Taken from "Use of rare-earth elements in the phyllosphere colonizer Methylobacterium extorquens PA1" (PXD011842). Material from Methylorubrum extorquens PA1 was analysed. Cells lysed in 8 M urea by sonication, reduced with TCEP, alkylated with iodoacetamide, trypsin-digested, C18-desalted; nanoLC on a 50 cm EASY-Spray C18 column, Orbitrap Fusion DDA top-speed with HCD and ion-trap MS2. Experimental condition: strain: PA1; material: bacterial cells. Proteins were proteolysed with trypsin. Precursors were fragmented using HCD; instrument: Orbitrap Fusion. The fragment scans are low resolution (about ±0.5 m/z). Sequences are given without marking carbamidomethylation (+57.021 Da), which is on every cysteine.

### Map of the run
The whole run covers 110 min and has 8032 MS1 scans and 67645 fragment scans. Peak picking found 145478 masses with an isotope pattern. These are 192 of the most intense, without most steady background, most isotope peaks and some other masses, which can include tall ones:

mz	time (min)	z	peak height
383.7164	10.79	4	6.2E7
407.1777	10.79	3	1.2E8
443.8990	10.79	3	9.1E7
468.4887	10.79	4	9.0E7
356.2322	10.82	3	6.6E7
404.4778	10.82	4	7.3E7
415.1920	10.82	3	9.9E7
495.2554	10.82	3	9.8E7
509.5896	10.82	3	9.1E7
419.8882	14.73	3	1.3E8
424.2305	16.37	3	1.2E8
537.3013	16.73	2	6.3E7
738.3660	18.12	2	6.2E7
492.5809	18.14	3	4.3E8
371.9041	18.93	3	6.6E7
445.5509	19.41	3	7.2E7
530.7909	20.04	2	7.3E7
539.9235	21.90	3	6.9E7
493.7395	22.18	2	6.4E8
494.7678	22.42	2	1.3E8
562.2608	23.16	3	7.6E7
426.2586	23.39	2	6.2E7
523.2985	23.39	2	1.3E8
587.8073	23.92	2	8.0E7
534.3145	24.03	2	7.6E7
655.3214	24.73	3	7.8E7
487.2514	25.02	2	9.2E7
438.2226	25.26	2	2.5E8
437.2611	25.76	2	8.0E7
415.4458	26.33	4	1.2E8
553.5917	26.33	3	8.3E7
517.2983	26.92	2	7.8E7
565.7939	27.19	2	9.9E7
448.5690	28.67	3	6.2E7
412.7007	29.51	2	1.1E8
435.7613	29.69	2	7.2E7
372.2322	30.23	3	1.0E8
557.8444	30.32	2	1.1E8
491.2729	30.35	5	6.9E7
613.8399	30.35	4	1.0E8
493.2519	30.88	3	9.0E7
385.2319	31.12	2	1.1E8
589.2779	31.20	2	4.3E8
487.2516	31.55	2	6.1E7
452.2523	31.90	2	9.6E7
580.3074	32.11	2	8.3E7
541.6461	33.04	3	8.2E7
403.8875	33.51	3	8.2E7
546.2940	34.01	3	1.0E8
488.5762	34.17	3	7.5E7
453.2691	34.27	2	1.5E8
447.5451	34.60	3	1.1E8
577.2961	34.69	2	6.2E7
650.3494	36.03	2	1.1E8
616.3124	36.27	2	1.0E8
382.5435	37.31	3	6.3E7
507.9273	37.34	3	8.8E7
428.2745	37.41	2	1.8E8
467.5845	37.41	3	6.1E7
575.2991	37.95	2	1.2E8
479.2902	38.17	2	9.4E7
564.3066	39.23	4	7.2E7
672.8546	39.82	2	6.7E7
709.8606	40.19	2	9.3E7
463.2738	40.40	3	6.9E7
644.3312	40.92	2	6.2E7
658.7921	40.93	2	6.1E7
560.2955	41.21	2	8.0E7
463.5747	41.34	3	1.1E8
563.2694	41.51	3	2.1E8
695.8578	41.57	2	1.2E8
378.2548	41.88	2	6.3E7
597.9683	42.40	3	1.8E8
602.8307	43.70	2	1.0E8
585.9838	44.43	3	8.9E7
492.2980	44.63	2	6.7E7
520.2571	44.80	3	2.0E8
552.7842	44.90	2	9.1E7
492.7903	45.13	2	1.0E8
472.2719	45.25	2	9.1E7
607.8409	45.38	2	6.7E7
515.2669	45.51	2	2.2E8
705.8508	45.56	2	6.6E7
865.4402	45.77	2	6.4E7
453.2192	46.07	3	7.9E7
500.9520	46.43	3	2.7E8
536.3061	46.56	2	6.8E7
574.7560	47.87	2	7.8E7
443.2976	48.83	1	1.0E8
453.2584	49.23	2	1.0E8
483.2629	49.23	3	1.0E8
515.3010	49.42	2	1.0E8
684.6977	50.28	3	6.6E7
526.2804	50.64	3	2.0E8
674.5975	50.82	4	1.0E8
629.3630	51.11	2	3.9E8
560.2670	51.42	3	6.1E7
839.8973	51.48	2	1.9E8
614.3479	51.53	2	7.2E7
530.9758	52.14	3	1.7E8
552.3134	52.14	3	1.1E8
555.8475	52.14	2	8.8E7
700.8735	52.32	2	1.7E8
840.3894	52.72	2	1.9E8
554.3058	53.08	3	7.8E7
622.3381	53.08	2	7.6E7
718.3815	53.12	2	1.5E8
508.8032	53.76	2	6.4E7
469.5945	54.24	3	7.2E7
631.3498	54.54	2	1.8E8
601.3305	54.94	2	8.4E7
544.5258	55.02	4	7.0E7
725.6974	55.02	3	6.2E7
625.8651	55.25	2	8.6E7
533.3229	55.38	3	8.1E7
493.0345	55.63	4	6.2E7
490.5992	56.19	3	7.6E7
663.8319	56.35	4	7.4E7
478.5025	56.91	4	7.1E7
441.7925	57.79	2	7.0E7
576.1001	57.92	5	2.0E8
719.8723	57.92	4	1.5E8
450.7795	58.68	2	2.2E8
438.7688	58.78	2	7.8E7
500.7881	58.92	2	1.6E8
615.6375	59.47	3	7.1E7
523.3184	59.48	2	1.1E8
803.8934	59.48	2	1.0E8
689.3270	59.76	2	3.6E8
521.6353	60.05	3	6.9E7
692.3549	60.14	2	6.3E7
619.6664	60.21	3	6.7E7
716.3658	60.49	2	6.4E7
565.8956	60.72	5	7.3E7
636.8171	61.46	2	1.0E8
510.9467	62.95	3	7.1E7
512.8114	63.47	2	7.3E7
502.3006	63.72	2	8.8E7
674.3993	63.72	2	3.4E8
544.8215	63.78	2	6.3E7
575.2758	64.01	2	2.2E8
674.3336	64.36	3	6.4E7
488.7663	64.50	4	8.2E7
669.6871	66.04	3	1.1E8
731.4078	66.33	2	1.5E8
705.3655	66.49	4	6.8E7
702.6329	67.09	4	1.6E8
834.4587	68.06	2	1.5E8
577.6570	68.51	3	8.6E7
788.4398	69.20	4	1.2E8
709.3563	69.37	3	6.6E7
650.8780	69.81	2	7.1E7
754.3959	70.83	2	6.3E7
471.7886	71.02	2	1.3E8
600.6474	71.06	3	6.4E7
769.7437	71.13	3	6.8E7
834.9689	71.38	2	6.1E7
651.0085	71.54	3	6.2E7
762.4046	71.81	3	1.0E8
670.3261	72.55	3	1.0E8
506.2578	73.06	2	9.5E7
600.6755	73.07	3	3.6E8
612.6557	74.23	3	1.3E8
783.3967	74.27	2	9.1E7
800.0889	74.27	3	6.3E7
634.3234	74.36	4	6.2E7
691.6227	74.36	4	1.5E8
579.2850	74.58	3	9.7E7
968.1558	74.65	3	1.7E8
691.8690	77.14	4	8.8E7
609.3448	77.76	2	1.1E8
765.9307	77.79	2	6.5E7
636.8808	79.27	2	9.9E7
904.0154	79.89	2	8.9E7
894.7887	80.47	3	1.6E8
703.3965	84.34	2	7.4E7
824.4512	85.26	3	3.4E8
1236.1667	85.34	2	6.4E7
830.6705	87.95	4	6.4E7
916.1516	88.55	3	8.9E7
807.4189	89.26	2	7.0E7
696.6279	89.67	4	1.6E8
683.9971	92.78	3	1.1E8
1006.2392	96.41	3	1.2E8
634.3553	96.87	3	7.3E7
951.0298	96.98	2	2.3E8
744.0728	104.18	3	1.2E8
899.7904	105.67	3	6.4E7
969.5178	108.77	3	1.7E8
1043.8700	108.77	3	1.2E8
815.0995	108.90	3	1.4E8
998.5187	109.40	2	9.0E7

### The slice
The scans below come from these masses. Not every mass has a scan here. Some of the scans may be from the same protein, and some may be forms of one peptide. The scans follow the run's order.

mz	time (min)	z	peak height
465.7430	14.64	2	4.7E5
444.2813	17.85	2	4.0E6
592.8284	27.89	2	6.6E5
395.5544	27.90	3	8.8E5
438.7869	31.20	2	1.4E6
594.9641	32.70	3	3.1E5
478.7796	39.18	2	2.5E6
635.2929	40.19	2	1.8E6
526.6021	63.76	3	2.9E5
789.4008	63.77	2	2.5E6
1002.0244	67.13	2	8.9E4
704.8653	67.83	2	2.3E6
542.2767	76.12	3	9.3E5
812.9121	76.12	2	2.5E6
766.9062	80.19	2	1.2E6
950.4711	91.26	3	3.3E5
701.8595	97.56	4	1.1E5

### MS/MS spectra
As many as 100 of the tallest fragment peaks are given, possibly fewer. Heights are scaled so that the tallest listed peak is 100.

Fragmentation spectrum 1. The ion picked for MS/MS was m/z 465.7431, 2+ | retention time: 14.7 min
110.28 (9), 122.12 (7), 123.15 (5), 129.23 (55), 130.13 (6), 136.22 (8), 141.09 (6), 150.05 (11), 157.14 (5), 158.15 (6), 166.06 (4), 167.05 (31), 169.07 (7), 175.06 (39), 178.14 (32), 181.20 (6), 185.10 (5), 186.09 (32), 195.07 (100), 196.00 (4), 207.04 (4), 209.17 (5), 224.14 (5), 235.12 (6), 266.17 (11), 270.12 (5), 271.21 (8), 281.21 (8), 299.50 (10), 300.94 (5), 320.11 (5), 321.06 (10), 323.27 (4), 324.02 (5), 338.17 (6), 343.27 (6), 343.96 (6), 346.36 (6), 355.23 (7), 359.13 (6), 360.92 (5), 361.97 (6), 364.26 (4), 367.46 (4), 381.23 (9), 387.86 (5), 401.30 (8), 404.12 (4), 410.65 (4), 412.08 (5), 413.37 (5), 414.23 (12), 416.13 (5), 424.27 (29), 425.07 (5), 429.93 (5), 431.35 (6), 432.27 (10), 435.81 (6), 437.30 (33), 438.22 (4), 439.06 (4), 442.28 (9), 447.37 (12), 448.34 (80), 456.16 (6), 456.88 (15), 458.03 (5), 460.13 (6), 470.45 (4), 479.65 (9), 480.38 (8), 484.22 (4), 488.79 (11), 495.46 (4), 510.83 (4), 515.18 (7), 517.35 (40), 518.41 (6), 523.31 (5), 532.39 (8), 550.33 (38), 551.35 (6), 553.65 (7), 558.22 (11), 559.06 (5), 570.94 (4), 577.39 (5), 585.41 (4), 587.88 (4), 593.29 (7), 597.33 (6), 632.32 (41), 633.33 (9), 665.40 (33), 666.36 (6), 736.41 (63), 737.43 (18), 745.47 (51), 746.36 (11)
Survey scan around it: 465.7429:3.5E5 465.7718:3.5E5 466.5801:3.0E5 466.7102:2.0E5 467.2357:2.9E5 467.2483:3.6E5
Assignments:
175.06: y1
338.17: y2
437.30: y3
550.33: y4
665.40: y5
736.41: y6
195.07: b2
266.17: b3
381.23: b4
593.29: b6
157.14: y1-H2O
158.15: y1-NH3
167.05: a2
456.88: p-H2O^2
438.22: y3 iso1
551.35: y4 iso1
666.36: y5 iso1
737.43: y6 iso1
Sequence: GHADIVYR
Confidence in the match: 0.99
Source protein: Putative ATP-independent RNA helicase, DEAD/DEAH-box family protein (TK0001_0872, A0A2N9AJF3, Methylorubrum extorquens)

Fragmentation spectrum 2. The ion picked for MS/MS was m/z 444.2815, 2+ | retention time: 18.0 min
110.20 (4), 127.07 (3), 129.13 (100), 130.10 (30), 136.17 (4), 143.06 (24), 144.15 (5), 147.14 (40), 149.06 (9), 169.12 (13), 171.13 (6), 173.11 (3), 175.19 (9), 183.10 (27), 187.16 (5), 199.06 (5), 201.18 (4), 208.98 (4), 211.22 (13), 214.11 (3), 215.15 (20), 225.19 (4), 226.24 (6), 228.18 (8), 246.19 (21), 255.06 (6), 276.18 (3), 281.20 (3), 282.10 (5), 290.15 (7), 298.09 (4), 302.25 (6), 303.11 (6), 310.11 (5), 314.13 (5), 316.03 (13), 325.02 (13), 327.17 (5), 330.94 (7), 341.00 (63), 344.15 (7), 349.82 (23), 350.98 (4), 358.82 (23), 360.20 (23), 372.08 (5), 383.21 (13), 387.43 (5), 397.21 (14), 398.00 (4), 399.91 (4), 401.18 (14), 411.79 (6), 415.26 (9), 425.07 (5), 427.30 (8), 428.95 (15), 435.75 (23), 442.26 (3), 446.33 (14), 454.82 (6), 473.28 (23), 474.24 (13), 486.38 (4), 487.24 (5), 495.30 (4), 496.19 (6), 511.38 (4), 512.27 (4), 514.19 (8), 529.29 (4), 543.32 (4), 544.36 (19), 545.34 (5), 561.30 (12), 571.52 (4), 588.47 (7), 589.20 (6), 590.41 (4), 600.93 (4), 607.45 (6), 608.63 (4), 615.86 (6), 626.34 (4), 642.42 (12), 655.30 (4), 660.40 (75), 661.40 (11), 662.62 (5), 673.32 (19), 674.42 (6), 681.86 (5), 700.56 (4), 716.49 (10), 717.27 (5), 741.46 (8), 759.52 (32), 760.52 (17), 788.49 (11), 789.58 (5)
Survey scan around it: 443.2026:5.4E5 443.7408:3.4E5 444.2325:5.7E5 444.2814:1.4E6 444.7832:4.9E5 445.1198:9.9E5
Assignments:
147.14: y1
246.19: y2
446.33: y4
561.30: y5
660.40: y6
759.52: y7
228.18: b2
327.17: b3
442.26: b4
529.29: b5
642.42: b6
741.46: b7
129.13: y1-H2O
543.32: y5-H2O
544.36: y5-NH3
211.22: b2-NH3
511.38: b5-H2O
512.27: b5-NH3
545.34: y5-NH3 iso1
661.40: y6 iso1
760.52: y7 iso1
Sequence: KVVDSIVK
Confidence in the match: 0.99
Source protein: NAD(P) transhydrogenase subunit beta (pntB, A0A1S1P869, Methylorubrum extorquens)

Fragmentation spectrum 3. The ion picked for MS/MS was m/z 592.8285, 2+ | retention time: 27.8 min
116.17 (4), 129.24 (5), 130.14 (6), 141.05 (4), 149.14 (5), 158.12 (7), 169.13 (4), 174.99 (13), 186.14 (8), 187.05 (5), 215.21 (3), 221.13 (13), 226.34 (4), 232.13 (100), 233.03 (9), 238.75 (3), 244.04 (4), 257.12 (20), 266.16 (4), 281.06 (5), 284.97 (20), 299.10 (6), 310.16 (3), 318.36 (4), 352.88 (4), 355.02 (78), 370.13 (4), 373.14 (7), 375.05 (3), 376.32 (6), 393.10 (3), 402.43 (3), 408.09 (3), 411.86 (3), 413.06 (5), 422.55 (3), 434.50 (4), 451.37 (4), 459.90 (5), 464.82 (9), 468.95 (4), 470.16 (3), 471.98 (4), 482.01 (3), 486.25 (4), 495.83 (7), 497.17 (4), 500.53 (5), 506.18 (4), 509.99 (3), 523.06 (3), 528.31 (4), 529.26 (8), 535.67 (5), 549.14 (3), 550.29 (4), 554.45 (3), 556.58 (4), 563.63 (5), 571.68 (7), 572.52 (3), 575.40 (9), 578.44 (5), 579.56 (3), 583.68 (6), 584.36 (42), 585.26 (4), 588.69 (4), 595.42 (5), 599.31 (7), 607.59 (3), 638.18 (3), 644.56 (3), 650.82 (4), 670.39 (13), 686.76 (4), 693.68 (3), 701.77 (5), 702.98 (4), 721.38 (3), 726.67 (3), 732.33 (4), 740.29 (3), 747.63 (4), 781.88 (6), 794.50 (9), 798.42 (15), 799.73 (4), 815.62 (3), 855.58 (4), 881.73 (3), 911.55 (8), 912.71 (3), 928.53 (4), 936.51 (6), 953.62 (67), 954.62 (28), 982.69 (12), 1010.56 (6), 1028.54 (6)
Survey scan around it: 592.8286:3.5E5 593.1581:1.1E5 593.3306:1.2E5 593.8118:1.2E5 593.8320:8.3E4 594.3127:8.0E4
Assignments:
174.99: y1
232.13: y2
928.53: y8
464.82: y8^2
186.14: b2
257.12: b3
370.13: b4
953.62: b9
1010.56: b10
486.25: y4-NH3
670.39: y6-NH3
798.42: y7-NH3
169.13: b2-NH3
936.51: b9-NH3
954.62: b9 iso1
Sequence: NAALQALRDGR
Confidence in the match: 0.99
Source protein: Putative ATP-independent RNA helicase, DEAD/DEAH-box family protein (TK0001_0872, A0A2N9AJF3, Methylorubrum extorquens)

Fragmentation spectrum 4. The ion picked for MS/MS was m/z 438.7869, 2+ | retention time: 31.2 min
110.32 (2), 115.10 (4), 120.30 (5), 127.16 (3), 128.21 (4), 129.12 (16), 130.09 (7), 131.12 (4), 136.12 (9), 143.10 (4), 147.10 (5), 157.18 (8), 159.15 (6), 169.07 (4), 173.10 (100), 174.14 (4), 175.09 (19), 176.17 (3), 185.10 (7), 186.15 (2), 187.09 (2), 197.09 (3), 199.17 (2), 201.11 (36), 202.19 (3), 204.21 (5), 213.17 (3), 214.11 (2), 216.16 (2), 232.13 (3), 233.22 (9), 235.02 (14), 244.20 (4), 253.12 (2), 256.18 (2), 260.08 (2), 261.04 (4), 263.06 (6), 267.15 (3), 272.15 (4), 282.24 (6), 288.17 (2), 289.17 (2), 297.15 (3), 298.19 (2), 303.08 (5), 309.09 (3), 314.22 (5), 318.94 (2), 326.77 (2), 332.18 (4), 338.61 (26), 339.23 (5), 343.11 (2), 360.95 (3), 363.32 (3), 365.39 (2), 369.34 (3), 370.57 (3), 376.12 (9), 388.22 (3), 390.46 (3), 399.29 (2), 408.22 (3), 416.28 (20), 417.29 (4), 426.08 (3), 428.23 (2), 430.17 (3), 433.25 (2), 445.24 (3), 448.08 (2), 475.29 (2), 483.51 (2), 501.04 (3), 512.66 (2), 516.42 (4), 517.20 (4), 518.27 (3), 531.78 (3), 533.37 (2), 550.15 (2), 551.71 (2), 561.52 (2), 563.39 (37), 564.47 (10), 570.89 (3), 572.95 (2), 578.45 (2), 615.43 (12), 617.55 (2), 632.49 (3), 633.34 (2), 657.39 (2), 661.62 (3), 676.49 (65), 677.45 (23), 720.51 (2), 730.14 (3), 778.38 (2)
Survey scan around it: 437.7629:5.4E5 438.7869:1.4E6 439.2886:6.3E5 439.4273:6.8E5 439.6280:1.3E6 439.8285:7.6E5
Assignments:
175.09: y1
416.28: y3
563.39: y4
676.49: y5
338.61: y5^2
201.11: b2
314.22: b3
399.29: y3-NH3
173.10: a2
417.29: y3 iso1
564.47: y4 iso1
677.45: y5 iso1
Sequence: TVLFIKR
Confidence in the match: 0.99
Source protein: NAD(P) transhydrogenase subunit beta (pntB, A0A1S1P869, Methylorubrum extorquens)

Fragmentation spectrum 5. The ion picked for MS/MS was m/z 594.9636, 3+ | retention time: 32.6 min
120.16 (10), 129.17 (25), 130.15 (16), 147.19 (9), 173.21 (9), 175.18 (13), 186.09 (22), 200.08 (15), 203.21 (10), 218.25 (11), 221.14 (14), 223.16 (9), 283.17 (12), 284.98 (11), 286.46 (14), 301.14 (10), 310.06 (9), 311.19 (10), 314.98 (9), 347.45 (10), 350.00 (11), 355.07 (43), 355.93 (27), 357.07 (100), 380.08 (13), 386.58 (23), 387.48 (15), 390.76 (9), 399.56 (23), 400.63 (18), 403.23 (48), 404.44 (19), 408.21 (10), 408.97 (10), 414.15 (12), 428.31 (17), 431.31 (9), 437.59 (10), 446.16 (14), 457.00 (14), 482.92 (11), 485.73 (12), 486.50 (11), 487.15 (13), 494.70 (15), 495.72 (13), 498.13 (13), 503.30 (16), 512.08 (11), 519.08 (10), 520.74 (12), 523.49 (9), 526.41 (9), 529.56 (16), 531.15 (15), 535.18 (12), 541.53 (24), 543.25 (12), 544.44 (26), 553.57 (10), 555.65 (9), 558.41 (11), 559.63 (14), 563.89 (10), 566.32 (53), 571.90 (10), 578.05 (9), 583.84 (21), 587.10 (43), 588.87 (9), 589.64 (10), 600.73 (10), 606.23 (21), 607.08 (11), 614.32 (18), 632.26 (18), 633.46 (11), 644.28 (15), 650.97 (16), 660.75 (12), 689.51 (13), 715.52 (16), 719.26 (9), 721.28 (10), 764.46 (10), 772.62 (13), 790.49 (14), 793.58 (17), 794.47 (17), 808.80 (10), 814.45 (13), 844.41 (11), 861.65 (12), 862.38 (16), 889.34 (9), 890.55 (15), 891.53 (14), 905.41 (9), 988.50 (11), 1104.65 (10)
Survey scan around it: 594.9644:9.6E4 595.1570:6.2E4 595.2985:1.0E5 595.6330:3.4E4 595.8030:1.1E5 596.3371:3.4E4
Assignments:
147.19: y1
218.25: y2
403.23: y4
566.32: y5
793.58: y7
632.26: b5
790.49: b7
431.31: b8^2
1104.65: b10
719.26: b13^2
614.32: b5-H2O
Sequence: FREAQGTAENLYGQAK
Confidence in the match: 0.99
Source protein: DUF883 family protein (KEC54_01730, A0AAX3WGD2, Methylorubrum extorquens)

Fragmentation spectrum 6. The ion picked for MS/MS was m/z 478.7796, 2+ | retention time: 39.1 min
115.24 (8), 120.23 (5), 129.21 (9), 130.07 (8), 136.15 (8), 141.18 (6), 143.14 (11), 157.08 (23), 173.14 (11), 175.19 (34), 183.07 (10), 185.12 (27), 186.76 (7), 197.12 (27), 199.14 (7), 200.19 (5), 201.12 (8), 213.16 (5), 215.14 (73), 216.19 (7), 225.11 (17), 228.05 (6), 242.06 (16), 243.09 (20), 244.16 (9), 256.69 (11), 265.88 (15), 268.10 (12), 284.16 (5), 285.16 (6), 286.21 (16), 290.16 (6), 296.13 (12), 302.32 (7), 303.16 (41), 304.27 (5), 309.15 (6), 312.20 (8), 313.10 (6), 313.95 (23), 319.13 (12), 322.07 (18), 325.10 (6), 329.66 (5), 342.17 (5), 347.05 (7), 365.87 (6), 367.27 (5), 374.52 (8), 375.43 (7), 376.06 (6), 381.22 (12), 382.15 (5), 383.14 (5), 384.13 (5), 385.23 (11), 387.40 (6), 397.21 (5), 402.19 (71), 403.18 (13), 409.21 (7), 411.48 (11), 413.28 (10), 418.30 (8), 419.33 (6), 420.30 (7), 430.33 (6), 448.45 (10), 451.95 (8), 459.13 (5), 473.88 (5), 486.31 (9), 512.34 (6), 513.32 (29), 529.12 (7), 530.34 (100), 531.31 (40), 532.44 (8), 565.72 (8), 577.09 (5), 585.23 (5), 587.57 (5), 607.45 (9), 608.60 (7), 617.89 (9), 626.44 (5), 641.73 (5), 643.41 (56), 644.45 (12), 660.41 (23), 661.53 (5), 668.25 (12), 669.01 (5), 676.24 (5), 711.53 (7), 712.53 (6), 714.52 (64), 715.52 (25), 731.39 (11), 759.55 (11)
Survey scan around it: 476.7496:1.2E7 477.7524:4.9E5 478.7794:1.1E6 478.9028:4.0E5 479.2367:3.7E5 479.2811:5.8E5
Assignments:
175.19: y1
303.16: y2
402.19: y3
530.34: y4
265.88: y4^2
643.41: y5
714.52: y6
243.09: b2
157.08: y1-H2O
285.16: y2-H2O
385.23: y3-NH3
513.32: y4-NH3
225.11: b2-H2O
296.13: b3-H2O
409.21: b4-H2O
215.14: a2
286.21: a3
403.18: y3 iso1
531.31: y4 iso1
644.45: y5 iso1
715.52: y6 iso1
Sequence: ELALQVQR
Confidence in the match: 0.99
Source protein: Putative ATP-independent RNA helicase, DEAD/DEAH-box family protein (TK0001_0872, A0A2N9AJF3, Methylorubrum extorquens)

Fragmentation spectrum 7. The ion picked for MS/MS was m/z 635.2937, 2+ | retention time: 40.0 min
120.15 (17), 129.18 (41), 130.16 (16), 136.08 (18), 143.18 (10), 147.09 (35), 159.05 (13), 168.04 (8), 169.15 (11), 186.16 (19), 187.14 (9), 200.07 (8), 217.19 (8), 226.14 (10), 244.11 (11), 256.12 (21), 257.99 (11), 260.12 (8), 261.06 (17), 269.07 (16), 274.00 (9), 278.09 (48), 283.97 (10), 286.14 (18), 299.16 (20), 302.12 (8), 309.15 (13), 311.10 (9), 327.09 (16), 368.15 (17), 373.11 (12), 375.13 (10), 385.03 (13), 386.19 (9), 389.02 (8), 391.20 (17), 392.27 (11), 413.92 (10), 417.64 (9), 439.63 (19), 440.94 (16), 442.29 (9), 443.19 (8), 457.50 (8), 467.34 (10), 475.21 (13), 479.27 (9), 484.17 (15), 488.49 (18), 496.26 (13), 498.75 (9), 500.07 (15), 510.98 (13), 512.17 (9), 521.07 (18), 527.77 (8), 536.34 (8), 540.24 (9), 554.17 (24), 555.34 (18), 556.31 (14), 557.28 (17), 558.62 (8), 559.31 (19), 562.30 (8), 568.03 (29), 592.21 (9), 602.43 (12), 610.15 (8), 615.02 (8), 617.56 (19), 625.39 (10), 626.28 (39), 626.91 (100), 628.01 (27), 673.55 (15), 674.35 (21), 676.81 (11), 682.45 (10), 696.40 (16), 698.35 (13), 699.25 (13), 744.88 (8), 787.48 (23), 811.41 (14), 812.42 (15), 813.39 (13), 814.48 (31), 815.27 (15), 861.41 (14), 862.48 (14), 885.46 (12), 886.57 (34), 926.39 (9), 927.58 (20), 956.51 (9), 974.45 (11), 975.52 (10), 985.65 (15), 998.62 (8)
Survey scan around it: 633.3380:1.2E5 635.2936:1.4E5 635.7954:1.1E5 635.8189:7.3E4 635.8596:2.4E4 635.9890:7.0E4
Assignments:
147.09: y1
278.09: y2
391.20: y3
554.17: y4
625.39: y5
696.40: y6
811.41: y7
926.39: y8
186.16: b2
129.18: y1-H2O
260.12: y2-H2O
536.34: y4-H2O
168.04: b2-H2O
169.15: b2-NH3
256.12: b3-NH3
327.09: b4-NH3
699.25: b8-NH3
974.45: b10-H2O
626.28: p-H2O^2
136.08: immonium Y
Sequence: QGSADDAAYIMK
Confidence in the match: 0.99
Source protein: NAD(P) transhydrogenase subunit beta (pntB, A0A1S1P869, Methylorubrum extorquens)

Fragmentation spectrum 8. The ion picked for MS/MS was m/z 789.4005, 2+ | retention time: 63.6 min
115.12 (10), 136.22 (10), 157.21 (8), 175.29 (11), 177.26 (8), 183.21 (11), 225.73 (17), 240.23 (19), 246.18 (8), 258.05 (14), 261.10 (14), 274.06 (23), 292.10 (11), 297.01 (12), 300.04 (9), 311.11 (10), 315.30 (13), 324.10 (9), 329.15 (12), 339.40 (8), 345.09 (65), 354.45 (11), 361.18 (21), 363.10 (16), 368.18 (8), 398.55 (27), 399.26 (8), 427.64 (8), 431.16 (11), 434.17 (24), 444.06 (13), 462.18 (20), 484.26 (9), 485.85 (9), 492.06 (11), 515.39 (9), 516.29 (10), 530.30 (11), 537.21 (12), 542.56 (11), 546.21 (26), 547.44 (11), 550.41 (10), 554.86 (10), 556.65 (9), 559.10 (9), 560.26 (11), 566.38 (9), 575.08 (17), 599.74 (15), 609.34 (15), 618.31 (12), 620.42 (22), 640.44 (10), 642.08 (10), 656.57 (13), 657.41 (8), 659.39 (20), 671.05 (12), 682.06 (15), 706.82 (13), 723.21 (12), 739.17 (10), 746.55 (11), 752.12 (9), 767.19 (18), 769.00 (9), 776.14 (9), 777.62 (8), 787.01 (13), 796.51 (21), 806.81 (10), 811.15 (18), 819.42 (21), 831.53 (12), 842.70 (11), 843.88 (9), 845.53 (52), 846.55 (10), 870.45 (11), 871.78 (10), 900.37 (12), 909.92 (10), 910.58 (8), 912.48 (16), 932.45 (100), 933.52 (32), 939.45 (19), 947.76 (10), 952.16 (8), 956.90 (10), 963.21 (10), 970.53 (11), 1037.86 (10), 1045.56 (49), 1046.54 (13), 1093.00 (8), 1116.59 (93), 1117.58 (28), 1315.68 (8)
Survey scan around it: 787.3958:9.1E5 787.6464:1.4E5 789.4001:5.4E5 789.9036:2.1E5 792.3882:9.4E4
Assignments:
361.18: y3
546.21: y5
659.39: y6
845.53: y8
932.45: y9
1045.56: y10
1116.59: y11
292.10: b3
363.10: b4
462.18: b5
157.21: y1-H2O
274.06: b3-H2O
345.09: b4-H2O
846.55: y8 iso1
933.52: y9 iso1
1046.54: y10 iso1
1117.58: y11 iso1
Sequence: GFSAVALSGELGQGER
Confidence in the match: 0.99
Source protein: Putative ATP-independent RNA helicase, DEAD/DEAH-box family protein (TK0001_0872, A0A2N9AJF3, Methylorubrum extorquens)

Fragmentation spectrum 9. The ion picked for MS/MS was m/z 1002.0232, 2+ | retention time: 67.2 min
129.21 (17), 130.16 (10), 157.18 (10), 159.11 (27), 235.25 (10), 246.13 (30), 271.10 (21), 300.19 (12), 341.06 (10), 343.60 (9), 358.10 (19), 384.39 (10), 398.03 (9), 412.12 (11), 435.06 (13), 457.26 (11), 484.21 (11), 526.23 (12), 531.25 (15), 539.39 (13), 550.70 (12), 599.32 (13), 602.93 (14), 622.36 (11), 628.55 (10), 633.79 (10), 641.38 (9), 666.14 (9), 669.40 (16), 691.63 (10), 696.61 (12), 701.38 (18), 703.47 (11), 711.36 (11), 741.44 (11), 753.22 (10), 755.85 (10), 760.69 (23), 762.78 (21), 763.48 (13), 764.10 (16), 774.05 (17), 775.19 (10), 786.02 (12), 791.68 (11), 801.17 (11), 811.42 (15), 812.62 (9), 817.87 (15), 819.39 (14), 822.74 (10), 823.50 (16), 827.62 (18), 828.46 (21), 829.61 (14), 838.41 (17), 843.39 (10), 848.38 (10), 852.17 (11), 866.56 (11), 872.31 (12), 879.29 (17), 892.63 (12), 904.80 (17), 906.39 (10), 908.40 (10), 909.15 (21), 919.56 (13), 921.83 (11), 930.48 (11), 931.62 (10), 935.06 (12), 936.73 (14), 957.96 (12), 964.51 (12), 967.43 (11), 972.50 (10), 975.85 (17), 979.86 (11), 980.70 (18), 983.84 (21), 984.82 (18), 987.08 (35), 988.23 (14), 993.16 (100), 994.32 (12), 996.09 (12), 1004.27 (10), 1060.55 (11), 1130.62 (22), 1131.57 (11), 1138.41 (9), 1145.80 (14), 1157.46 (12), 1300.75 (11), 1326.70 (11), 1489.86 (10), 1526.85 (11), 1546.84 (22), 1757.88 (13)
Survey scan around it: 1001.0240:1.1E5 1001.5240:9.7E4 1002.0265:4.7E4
Assignments:
246.13: y2
703.47: y5
1130.62: y10
622.36: y11^2
701.38: y13^2
908.40: y18^2
957.96: y19^2
358.10: b4
457.26: b5
872.31: b10
1326.70: y12-H2O
341.06: b4-NH3
641.38: b8-NH3
741.44: b9-H2O
1131.57: y10 iso1
Sequence: SVGNVGSGTLGAALDRWDVK isolated at M+1
Confidence in the match: 0.99
Source protein: Dihydroxy-acid dehydratase (ilvD, B7KQH7, Methylorubrum extorquens)

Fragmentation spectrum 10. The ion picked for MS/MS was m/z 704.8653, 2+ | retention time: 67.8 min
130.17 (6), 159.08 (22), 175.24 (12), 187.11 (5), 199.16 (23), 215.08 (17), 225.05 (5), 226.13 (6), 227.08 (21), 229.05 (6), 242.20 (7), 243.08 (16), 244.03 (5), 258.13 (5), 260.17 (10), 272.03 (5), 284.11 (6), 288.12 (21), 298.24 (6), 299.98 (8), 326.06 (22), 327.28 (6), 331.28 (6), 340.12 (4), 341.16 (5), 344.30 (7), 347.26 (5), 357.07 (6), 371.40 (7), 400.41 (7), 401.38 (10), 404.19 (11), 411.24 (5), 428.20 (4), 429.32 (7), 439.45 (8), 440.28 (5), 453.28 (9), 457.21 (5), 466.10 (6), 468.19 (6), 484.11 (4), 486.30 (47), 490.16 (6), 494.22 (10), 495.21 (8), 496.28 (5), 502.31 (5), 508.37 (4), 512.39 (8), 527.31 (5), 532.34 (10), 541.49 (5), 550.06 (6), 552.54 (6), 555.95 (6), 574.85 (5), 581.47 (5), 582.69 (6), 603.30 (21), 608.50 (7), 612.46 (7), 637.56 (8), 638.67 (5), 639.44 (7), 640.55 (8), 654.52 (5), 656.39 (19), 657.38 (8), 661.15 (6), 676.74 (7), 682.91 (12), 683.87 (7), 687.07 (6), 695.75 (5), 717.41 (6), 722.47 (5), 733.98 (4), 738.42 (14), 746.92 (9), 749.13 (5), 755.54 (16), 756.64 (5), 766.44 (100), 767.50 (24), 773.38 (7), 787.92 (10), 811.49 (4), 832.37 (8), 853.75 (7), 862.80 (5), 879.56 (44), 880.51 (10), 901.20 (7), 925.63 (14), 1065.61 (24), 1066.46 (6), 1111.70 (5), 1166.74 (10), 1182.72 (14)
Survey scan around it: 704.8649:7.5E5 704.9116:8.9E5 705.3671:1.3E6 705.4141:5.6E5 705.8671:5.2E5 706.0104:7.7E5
Assignments:
175.24: y1
404.19: y4
532.34: y5
603.30: y6
766.44: y7
879.56: y8
1065.61: y9
1166.74: y10
243.08: b2
344.30: b3
326.06: b3-H2O
512.39: b4-H2O
215.08: a2
502.31: a4
159.08: immonium W
767.50: y7 iso1
880.51: y8 iso1
1066.46: y9 iso1
Sequence: ELTWLYAQTGAR
Confidence in the match: 0.99
Source protein: Putative ATP-independent RNA helicase, DEAD/DEAH-box family protein (TK0001_0872, A0A2N9AJF3, Methylorubrum extorquens)

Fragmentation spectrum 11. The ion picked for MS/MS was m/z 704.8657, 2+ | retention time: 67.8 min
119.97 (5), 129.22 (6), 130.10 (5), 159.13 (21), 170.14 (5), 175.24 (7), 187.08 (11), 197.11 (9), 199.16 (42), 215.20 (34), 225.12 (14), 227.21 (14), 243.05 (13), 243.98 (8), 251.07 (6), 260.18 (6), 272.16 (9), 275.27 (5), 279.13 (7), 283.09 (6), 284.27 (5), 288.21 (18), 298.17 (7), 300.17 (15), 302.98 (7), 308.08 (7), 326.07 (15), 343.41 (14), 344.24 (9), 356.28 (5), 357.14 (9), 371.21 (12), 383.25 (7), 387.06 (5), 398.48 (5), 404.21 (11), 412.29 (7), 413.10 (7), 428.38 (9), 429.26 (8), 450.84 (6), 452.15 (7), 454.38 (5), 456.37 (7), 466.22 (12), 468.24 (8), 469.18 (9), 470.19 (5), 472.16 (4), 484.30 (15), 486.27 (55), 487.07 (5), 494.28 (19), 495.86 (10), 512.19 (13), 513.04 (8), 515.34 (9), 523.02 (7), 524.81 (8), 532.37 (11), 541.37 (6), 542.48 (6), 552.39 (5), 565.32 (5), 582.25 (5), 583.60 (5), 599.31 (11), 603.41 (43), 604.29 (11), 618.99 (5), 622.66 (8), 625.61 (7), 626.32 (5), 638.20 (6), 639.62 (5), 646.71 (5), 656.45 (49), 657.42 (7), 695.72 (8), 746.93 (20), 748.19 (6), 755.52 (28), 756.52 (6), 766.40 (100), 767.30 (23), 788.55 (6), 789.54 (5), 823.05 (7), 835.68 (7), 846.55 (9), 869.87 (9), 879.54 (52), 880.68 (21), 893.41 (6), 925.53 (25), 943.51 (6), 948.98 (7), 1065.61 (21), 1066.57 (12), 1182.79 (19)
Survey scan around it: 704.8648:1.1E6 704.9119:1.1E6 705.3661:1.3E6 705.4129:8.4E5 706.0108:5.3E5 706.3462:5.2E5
The same precursor as scan 10 and at about the same time. The peaks in common include that scan's b3, y1, y4, y5, y6, y7, y8 and y9.
Assignments:
175.24: y1
404.21: y4
532.37: y5
603.41: y6
766.40: y7
879.54: y8
1065.61: y9
243.05: b2
344.24: b3
515.34: y5-NH3
225.12: b2-H2O
215.20: a2
159.13: immonium W
604.29: y6 iso1
767.30: y7 iso1
880.68: y8 iso1
1066.57: y9 iso1
Sequence: ELTWLYAQTGAR
Confidence in the match: 0.99
Source protein: Putative ATP-independent RNA helicase, DEAD/DEAH-box family protein (TK0001_0872, A0A2N9AJF3, Methylorubrum extorquens)

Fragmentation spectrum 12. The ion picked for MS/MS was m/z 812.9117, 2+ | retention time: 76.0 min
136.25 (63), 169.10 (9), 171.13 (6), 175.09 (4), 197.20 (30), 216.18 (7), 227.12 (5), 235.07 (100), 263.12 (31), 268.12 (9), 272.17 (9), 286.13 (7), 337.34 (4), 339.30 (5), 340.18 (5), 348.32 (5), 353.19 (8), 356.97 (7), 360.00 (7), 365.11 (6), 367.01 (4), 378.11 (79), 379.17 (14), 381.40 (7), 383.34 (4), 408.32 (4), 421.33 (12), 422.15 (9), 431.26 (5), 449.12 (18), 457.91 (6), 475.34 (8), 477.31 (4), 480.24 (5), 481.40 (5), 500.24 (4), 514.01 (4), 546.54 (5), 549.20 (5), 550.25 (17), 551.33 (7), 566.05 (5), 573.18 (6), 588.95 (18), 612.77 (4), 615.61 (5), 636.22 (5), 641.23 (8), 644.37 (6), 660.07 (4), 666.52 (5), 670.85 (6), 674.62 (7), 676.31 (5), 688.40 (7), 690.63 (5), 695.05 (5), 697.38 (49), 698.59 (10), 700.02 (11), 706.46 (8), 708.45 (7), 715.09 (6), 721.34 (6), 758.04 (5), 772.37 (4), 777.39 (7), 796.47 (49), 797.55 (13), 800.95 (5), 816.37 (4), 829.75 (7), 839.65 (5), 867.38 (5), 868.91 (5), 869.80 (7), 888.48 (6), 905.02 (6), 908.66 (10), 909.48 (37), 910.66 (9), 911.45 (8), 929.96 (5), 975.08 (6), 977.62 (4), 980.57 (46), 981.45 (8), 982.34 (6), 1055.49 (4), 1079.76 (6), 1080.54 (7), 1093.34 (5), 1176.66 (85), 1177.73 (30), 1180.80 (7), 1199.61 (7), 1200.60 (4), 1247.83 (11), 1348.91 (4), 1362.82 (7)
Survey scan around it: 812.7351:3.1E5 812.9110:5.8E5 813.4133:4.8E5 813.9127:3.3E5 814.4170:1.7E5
Assignments:
175.09: y1
550.25: y4
697.38: y5
796.47: y6
909.48: y7
980.57: y8
1176.66: y10
588.95: y10^2
1247.83: y11
263.12: b2
378.11: b3
449.12: b4
431.26: b4-H2O
235.07: a2
421.33: a4
688.40: a7
379.17: b3 iso1
551.33: y4 iso1
797.55: y6 iso1
910.66: y7 iso1
981.45: y8 iso1
1177.73: y10 iso1
Sequence: YVDAPVAIVFCNTR
Confidence in the match: 0.99
Source protein: Putative ATP-independent RNA helicase, DEAD/DEAH-box family protein (TK0001_0872, A0A2N9AJF3, Methylorubrum extorquens)

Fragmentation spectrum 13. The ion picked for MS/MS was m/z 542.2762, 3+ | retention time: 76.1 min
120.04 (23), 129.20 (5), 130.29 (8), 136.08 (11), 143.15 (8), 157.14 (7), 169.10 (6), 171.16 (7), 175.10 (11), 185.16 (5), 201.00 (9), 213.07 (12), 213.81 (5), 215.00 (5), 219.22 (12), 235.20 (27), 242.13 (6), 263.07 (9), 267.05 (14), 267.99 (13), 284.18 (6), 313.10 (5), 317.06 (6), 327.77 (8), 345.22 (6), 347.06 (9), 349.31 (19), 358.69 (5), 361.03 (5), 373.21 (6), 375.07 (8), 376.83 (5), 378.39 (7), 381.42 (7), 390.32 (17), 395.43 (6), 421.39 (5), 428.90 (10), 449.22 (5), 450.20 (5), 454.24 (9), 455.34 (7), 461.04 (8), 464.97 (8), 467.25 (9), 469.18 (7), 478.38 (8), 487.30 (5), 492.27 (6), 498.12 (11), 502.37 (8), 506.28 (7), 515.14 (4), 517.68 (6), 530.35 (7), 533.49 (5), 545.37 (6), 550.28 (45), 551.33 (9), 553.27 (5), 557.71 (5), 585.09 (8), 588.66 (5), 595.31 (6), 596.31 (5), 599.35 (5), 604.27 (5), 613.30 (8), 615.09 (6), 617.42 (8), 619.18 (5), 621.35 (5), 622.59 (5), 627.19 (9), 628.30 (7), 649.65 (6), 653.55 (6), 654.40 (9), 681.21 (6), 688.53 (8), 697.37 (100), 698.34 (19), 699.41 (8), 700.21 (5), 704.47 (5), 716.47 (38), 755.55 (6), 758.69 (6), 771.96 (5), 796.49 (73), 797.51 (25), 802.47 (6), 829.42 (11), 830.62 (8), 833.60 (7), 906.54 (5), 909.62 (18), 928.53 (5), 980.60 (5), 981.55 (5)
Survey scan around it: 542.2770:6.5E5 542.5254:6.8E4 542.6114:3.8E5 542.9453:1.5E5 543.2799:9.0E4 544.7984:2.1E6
The same neutral mass as scan 12, at another charge and at about the same time. Shared peaks include that scan's b2, b4, y1, y4, y5, y6, y7 and y8.
Assignments:
175.10: y1
390.32: y3
550.28: y4
697.37: y5
349.31: y5^2
796.49: y6
909.62: y7
980.60: y8
263.07: b2
449.22: b4
716.47: b7
829.42: b8
928.53: b9
235.20: a2
617.42: a6
120.04: immonium F
136.08: immonium Y
551.33: y4 iso1
698.34: y5 iso1
797.51: y6 iso1
Sequence: YVDAPVAIVFCNTR
Confidence in the match: 0.99
Source protein: Putative ATP-independent RNA helicase, DEAD/DEAH-box family protein (TK0001_0872, A0A2N9AJF3, Methylorubrum extorquens)

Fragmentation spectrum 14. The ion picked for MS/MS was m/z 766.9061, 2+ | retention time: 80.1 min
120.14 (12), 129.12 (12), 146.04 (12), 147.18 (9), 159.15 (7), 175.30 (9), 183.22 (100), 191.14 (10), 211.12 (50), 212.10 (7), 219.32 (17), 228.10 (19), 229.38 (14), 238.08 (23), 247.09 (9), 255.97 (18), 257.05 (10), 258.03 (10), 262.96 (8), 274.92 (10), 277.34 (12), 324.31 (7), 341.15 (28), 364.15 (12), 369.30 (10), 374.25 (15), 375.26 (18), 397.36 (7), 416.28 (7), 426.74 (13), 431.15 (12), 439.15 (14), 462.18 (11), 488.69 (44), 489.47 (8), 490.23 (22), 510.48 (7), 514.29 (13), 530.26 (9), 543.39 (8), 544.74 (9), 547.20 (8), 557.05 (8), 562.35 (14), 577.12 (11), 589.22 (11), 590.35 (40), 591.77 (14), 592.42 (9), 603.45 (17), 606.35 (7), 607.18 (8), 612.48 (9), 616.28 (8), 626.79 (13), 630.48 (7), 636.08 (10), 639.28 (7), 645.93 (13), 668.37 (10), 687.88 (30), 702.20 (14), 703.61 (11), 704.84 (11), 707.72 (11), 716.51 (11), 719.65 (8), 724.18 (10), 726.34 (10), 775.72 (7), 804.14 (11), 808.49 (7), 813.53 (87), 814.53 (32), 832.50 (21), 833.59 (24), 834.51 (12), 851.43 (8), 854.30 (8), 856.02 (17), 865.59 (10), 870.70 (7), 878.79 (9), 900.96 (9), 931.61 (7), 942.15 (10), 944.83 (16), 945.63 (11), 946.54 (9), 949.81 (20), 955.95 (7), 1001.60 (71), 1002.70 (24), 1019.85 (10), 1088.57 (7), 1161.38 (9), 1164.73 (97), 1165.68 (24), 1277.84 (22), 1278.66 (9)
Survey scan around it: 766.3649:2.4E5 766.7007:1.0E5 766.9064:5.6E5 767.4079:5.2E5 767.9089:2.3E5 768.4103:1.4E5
Assignments:
375.26: y3
490.23: y4
603.45: y5
716.51: y6
813.53: y7
1001.60: y9
1164.73: y10
1277.84: y11
639.28: y11^2
687.88: y12^2
159.15: b2
369.30: b4
589.22: b6
129.12: y1-H2O
630.48: y11-H2O^2
238.08: b3-H2O
514.29: b5-H2O
228.10: a3
814.53: y7 iso1
1002.70: y9 iso1
1165.68: y10 iso1
1278.66: y11 iso1
Sequence: ASPIYGMPILDVEK
Confidence in the match: 0.99
Source protein: NAD(P) transhydrogenase subunit beta (pntB, A0A1S1P869, Methylorubrum extorquens)

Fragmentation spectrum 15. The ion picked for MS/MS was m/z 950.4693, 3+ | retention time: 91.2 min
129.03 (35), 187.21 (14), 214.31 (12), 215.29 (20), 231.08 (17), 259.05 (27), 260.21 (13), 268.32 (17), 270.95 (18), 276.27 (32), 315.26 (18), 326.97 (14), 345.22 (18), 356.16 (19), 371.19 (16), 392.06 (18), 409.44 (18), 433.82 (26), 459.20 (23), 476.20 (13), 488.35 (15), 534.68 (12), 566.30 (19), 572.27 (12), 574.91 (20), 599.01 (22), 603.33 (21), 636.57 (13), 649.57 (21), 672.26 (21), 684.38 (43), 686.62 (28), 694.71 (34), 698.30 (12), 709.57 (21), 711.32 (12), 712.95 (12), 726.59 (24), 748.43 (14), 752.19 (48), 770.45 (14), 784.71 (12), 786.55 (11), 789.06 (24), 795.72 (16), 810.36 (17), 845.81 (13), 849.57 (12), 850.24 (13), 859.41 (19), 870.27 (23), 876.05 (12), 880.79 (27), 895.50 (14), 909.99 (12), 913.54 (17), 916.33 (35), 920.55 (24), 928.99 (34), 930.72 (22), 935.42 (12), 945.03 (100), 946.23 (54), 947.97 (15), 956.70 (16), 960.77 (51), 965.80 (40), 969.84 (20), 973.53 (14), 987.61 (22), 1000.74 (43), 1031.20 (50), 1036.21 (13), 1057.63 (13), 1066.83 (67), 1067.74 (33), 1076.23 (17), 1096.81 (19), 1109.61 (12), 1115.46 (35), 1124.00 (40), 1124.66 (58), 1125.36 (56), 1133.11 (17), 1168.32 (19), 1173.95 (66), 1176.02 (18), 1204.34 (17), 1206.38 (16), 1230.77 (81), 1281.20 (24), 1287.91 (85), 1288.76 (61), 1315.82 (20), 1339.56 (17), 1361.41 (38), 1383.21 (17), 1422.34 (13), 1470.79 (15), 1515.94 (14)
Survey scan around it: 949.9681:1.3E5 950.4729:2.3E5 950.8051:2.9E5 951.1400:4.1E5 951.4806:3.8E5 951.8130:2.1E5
Assignments:
686.62: y6
752.19: y13^2
880.79: y16^2
916.33: y17^2
965.80: y18^2
1031.20: y19^2
1066.83: y20^2
1124.00: y21^2
1173.95: y22^2
1287.91: y24^2
1361.41: y25^2
276.27: b2
603.33: b5
920.55: b8
810.36: b15^2
859.41: b16^2
960.77: b18^2
913.54: y8-NH3
259.05: b2-NH3 or y4^2
Sequence: KFDLVDAMVAAADDRVSDEDVAVIER
Confidence in the match: 0.99
Source protein: Dihydroxy-acid dehydratase (ilvD, B7KQH7, Methylorubrum extorquens)

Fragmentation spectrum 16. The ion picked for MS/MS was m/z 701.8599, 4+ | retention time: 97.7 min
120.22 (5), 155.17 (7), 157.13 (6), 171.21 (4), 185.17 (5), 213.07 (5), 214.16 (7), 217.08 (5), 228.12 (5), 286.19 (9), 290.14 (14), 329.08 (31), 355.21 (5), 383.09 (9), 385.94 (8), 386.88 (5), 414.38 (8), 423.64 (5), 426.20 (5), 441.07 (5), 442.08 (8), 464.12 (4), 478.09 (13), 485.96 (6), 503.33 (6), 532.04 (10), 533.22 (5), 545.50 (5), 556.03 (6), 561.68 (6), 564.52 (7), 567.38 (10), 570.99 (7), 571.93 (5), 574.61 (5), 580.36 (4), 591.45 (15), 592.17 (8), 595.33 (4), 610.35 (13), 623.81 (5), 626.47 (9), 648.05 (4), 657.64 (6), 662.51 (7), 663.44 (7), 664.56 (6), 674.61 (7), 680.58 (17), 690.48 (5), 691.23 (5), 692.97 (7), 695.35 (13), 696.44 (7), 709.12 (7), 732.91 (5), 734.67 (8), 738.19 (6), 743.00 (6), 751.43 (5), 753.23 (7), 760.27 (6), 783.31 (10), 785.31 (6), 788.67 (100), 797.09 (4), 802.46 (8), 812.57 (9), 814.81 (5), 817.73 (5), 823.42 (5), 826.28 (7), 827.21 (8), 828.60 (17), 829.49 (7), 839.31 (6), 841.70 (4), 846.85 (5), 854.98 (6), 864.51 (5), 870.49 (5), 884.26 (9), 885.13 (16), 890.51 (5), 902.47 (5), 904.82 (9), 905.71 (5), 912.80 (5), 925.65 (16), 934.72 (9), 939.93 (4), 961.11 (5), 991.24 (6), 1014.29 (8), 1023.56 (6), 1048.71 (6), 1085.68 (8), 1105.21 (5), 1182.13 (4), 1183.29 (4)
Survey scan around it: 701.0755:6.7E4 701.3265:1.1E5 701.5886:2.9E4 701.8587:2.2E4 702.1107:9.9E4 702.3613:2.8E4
Assignments:
286.19: y4^2
870.49: y7
610.35: y10^2
828.60: y14^2
885.13: y15^2
934.72: y16^2
1048.71: y18^2
1182.13: y21^2
788.67: y21^3
214.16: b2
329.08: b3
442.08: b4
925.65: y16-H2O^2
Sequence: (+43.01)-GIDLPGLDLVIHADLPHDAEVMQHR
Confidence in the match: 0.80
Source protein: Putative ATP-independent RNA helicase, DEAD/DEAH-box family protein (TK0001_0872, A0A2N9AJF3, Methylorubrum extorquens), if the peptide is right

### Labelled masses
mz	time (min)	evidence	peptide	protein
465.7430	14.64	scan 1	GHADIVYR	Putative ATP-independent RNA helicase, DEAD/DEAH-box family protein (A0A2N9AJF3)
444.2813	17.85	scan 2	KVVDSIVK	pntB
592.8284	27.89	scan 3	NAALQALRDGR	Putative ATP-independent RNA helicase, DEAD/DEAH-box family protein (A0A2N9AJF3)
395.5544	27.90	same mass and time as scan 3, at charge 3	NAALQALRDGR	Putative ATP-independent RNA helicase, DEAD/DEAH-box family protein (A0A2N9AJF3)
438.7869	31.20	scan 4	TVLFIKR	pntB
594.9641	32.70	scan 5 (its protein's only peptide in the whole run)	FREAQGTAENLYGQAK	DUF883 family protein (A0AAX3WGD2) (rests on one peptide)
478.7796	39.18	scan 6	ELALQVQR	Putative ATP-independent RNA helicase, DEAD/DEAH-box family protein (A0A2N9AJF3)
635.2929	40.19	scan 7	QGSADDAAYIMK	pntB
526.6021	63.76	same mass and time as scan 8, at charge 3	GFSAVALSGELGQGER	Putative ATP-independent RNA helicase, DEAD/DEAH-box family protein (A0A2N9AJF3)
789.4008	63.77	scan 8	GFSAVALSGELGQGER	Putative ATP-independent RNA helicase, DEAD/DEAH-box family protein (A0A2N9AJF3)
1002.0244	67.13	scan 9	SVGNVGSGTLGAALDRWDVK isolated at M+1	ilvD
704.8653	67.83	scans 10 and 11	ELTWLYAQTGAR	Putative ATP-independent RNA helicase, DEAD/DEAH-box family protein (A0A2N9AJF3)
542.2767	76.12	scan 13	YVDAPVAIVFCNTR	Putative ATP-independent RNA helicase, DEAD/DEAH-box family protein (A0A2N9AJF3)
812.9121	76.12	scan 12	YVDAPVAIVFCNTR	Putative ATP-independent RNA helicase, DEAD/DEAH-box family protein (A0A2N9AJF3)
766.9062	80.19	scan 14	ASPIYGMPILDVEK	pntB
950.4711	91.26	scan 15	KFDLVDAMVAAADDRVSDEDVAVIER	ilvD
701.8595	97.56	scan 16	(+43.01)-GIDLPGLDLVIHADLPHDAEVMQHR (uncertain)	Putative ATP-independent RNA helicase, DEAD/DEAH-box family protein (A0A2N9AJF3), if the peptide is right

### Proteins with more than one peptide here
- Scans 1, 3, 6, 8, 10, 11, 12 and 13: 6 peptides of Putative ATP-independent RNA helicase, DEAD/DEAH-box family protein (TK0001_0872, A0A2N9AJF3, Methylorubrum extorquens). These scans cover residues 83-102, 213-220, 239-252 and 266-292 of its 568 residues. Scan 16 may belong here too.
- Scans 2, 4, 7 and 14: 4 peptides of NAD(P) transhydrogenase subunit beta (pntB, A0A1S1P869, Methylorubrum extorquens). These scans cover residues 297-308, 407-420, 423-429 and 457-464 of its 466 residues.
- Scans 9 and 15: 2 peptides of Dihydroxy-acid dehydratase (ilvD, B7KQH7, Methylorubrum extorquens). These scans cover residues 161-186 and 348-367 of its 611 residues.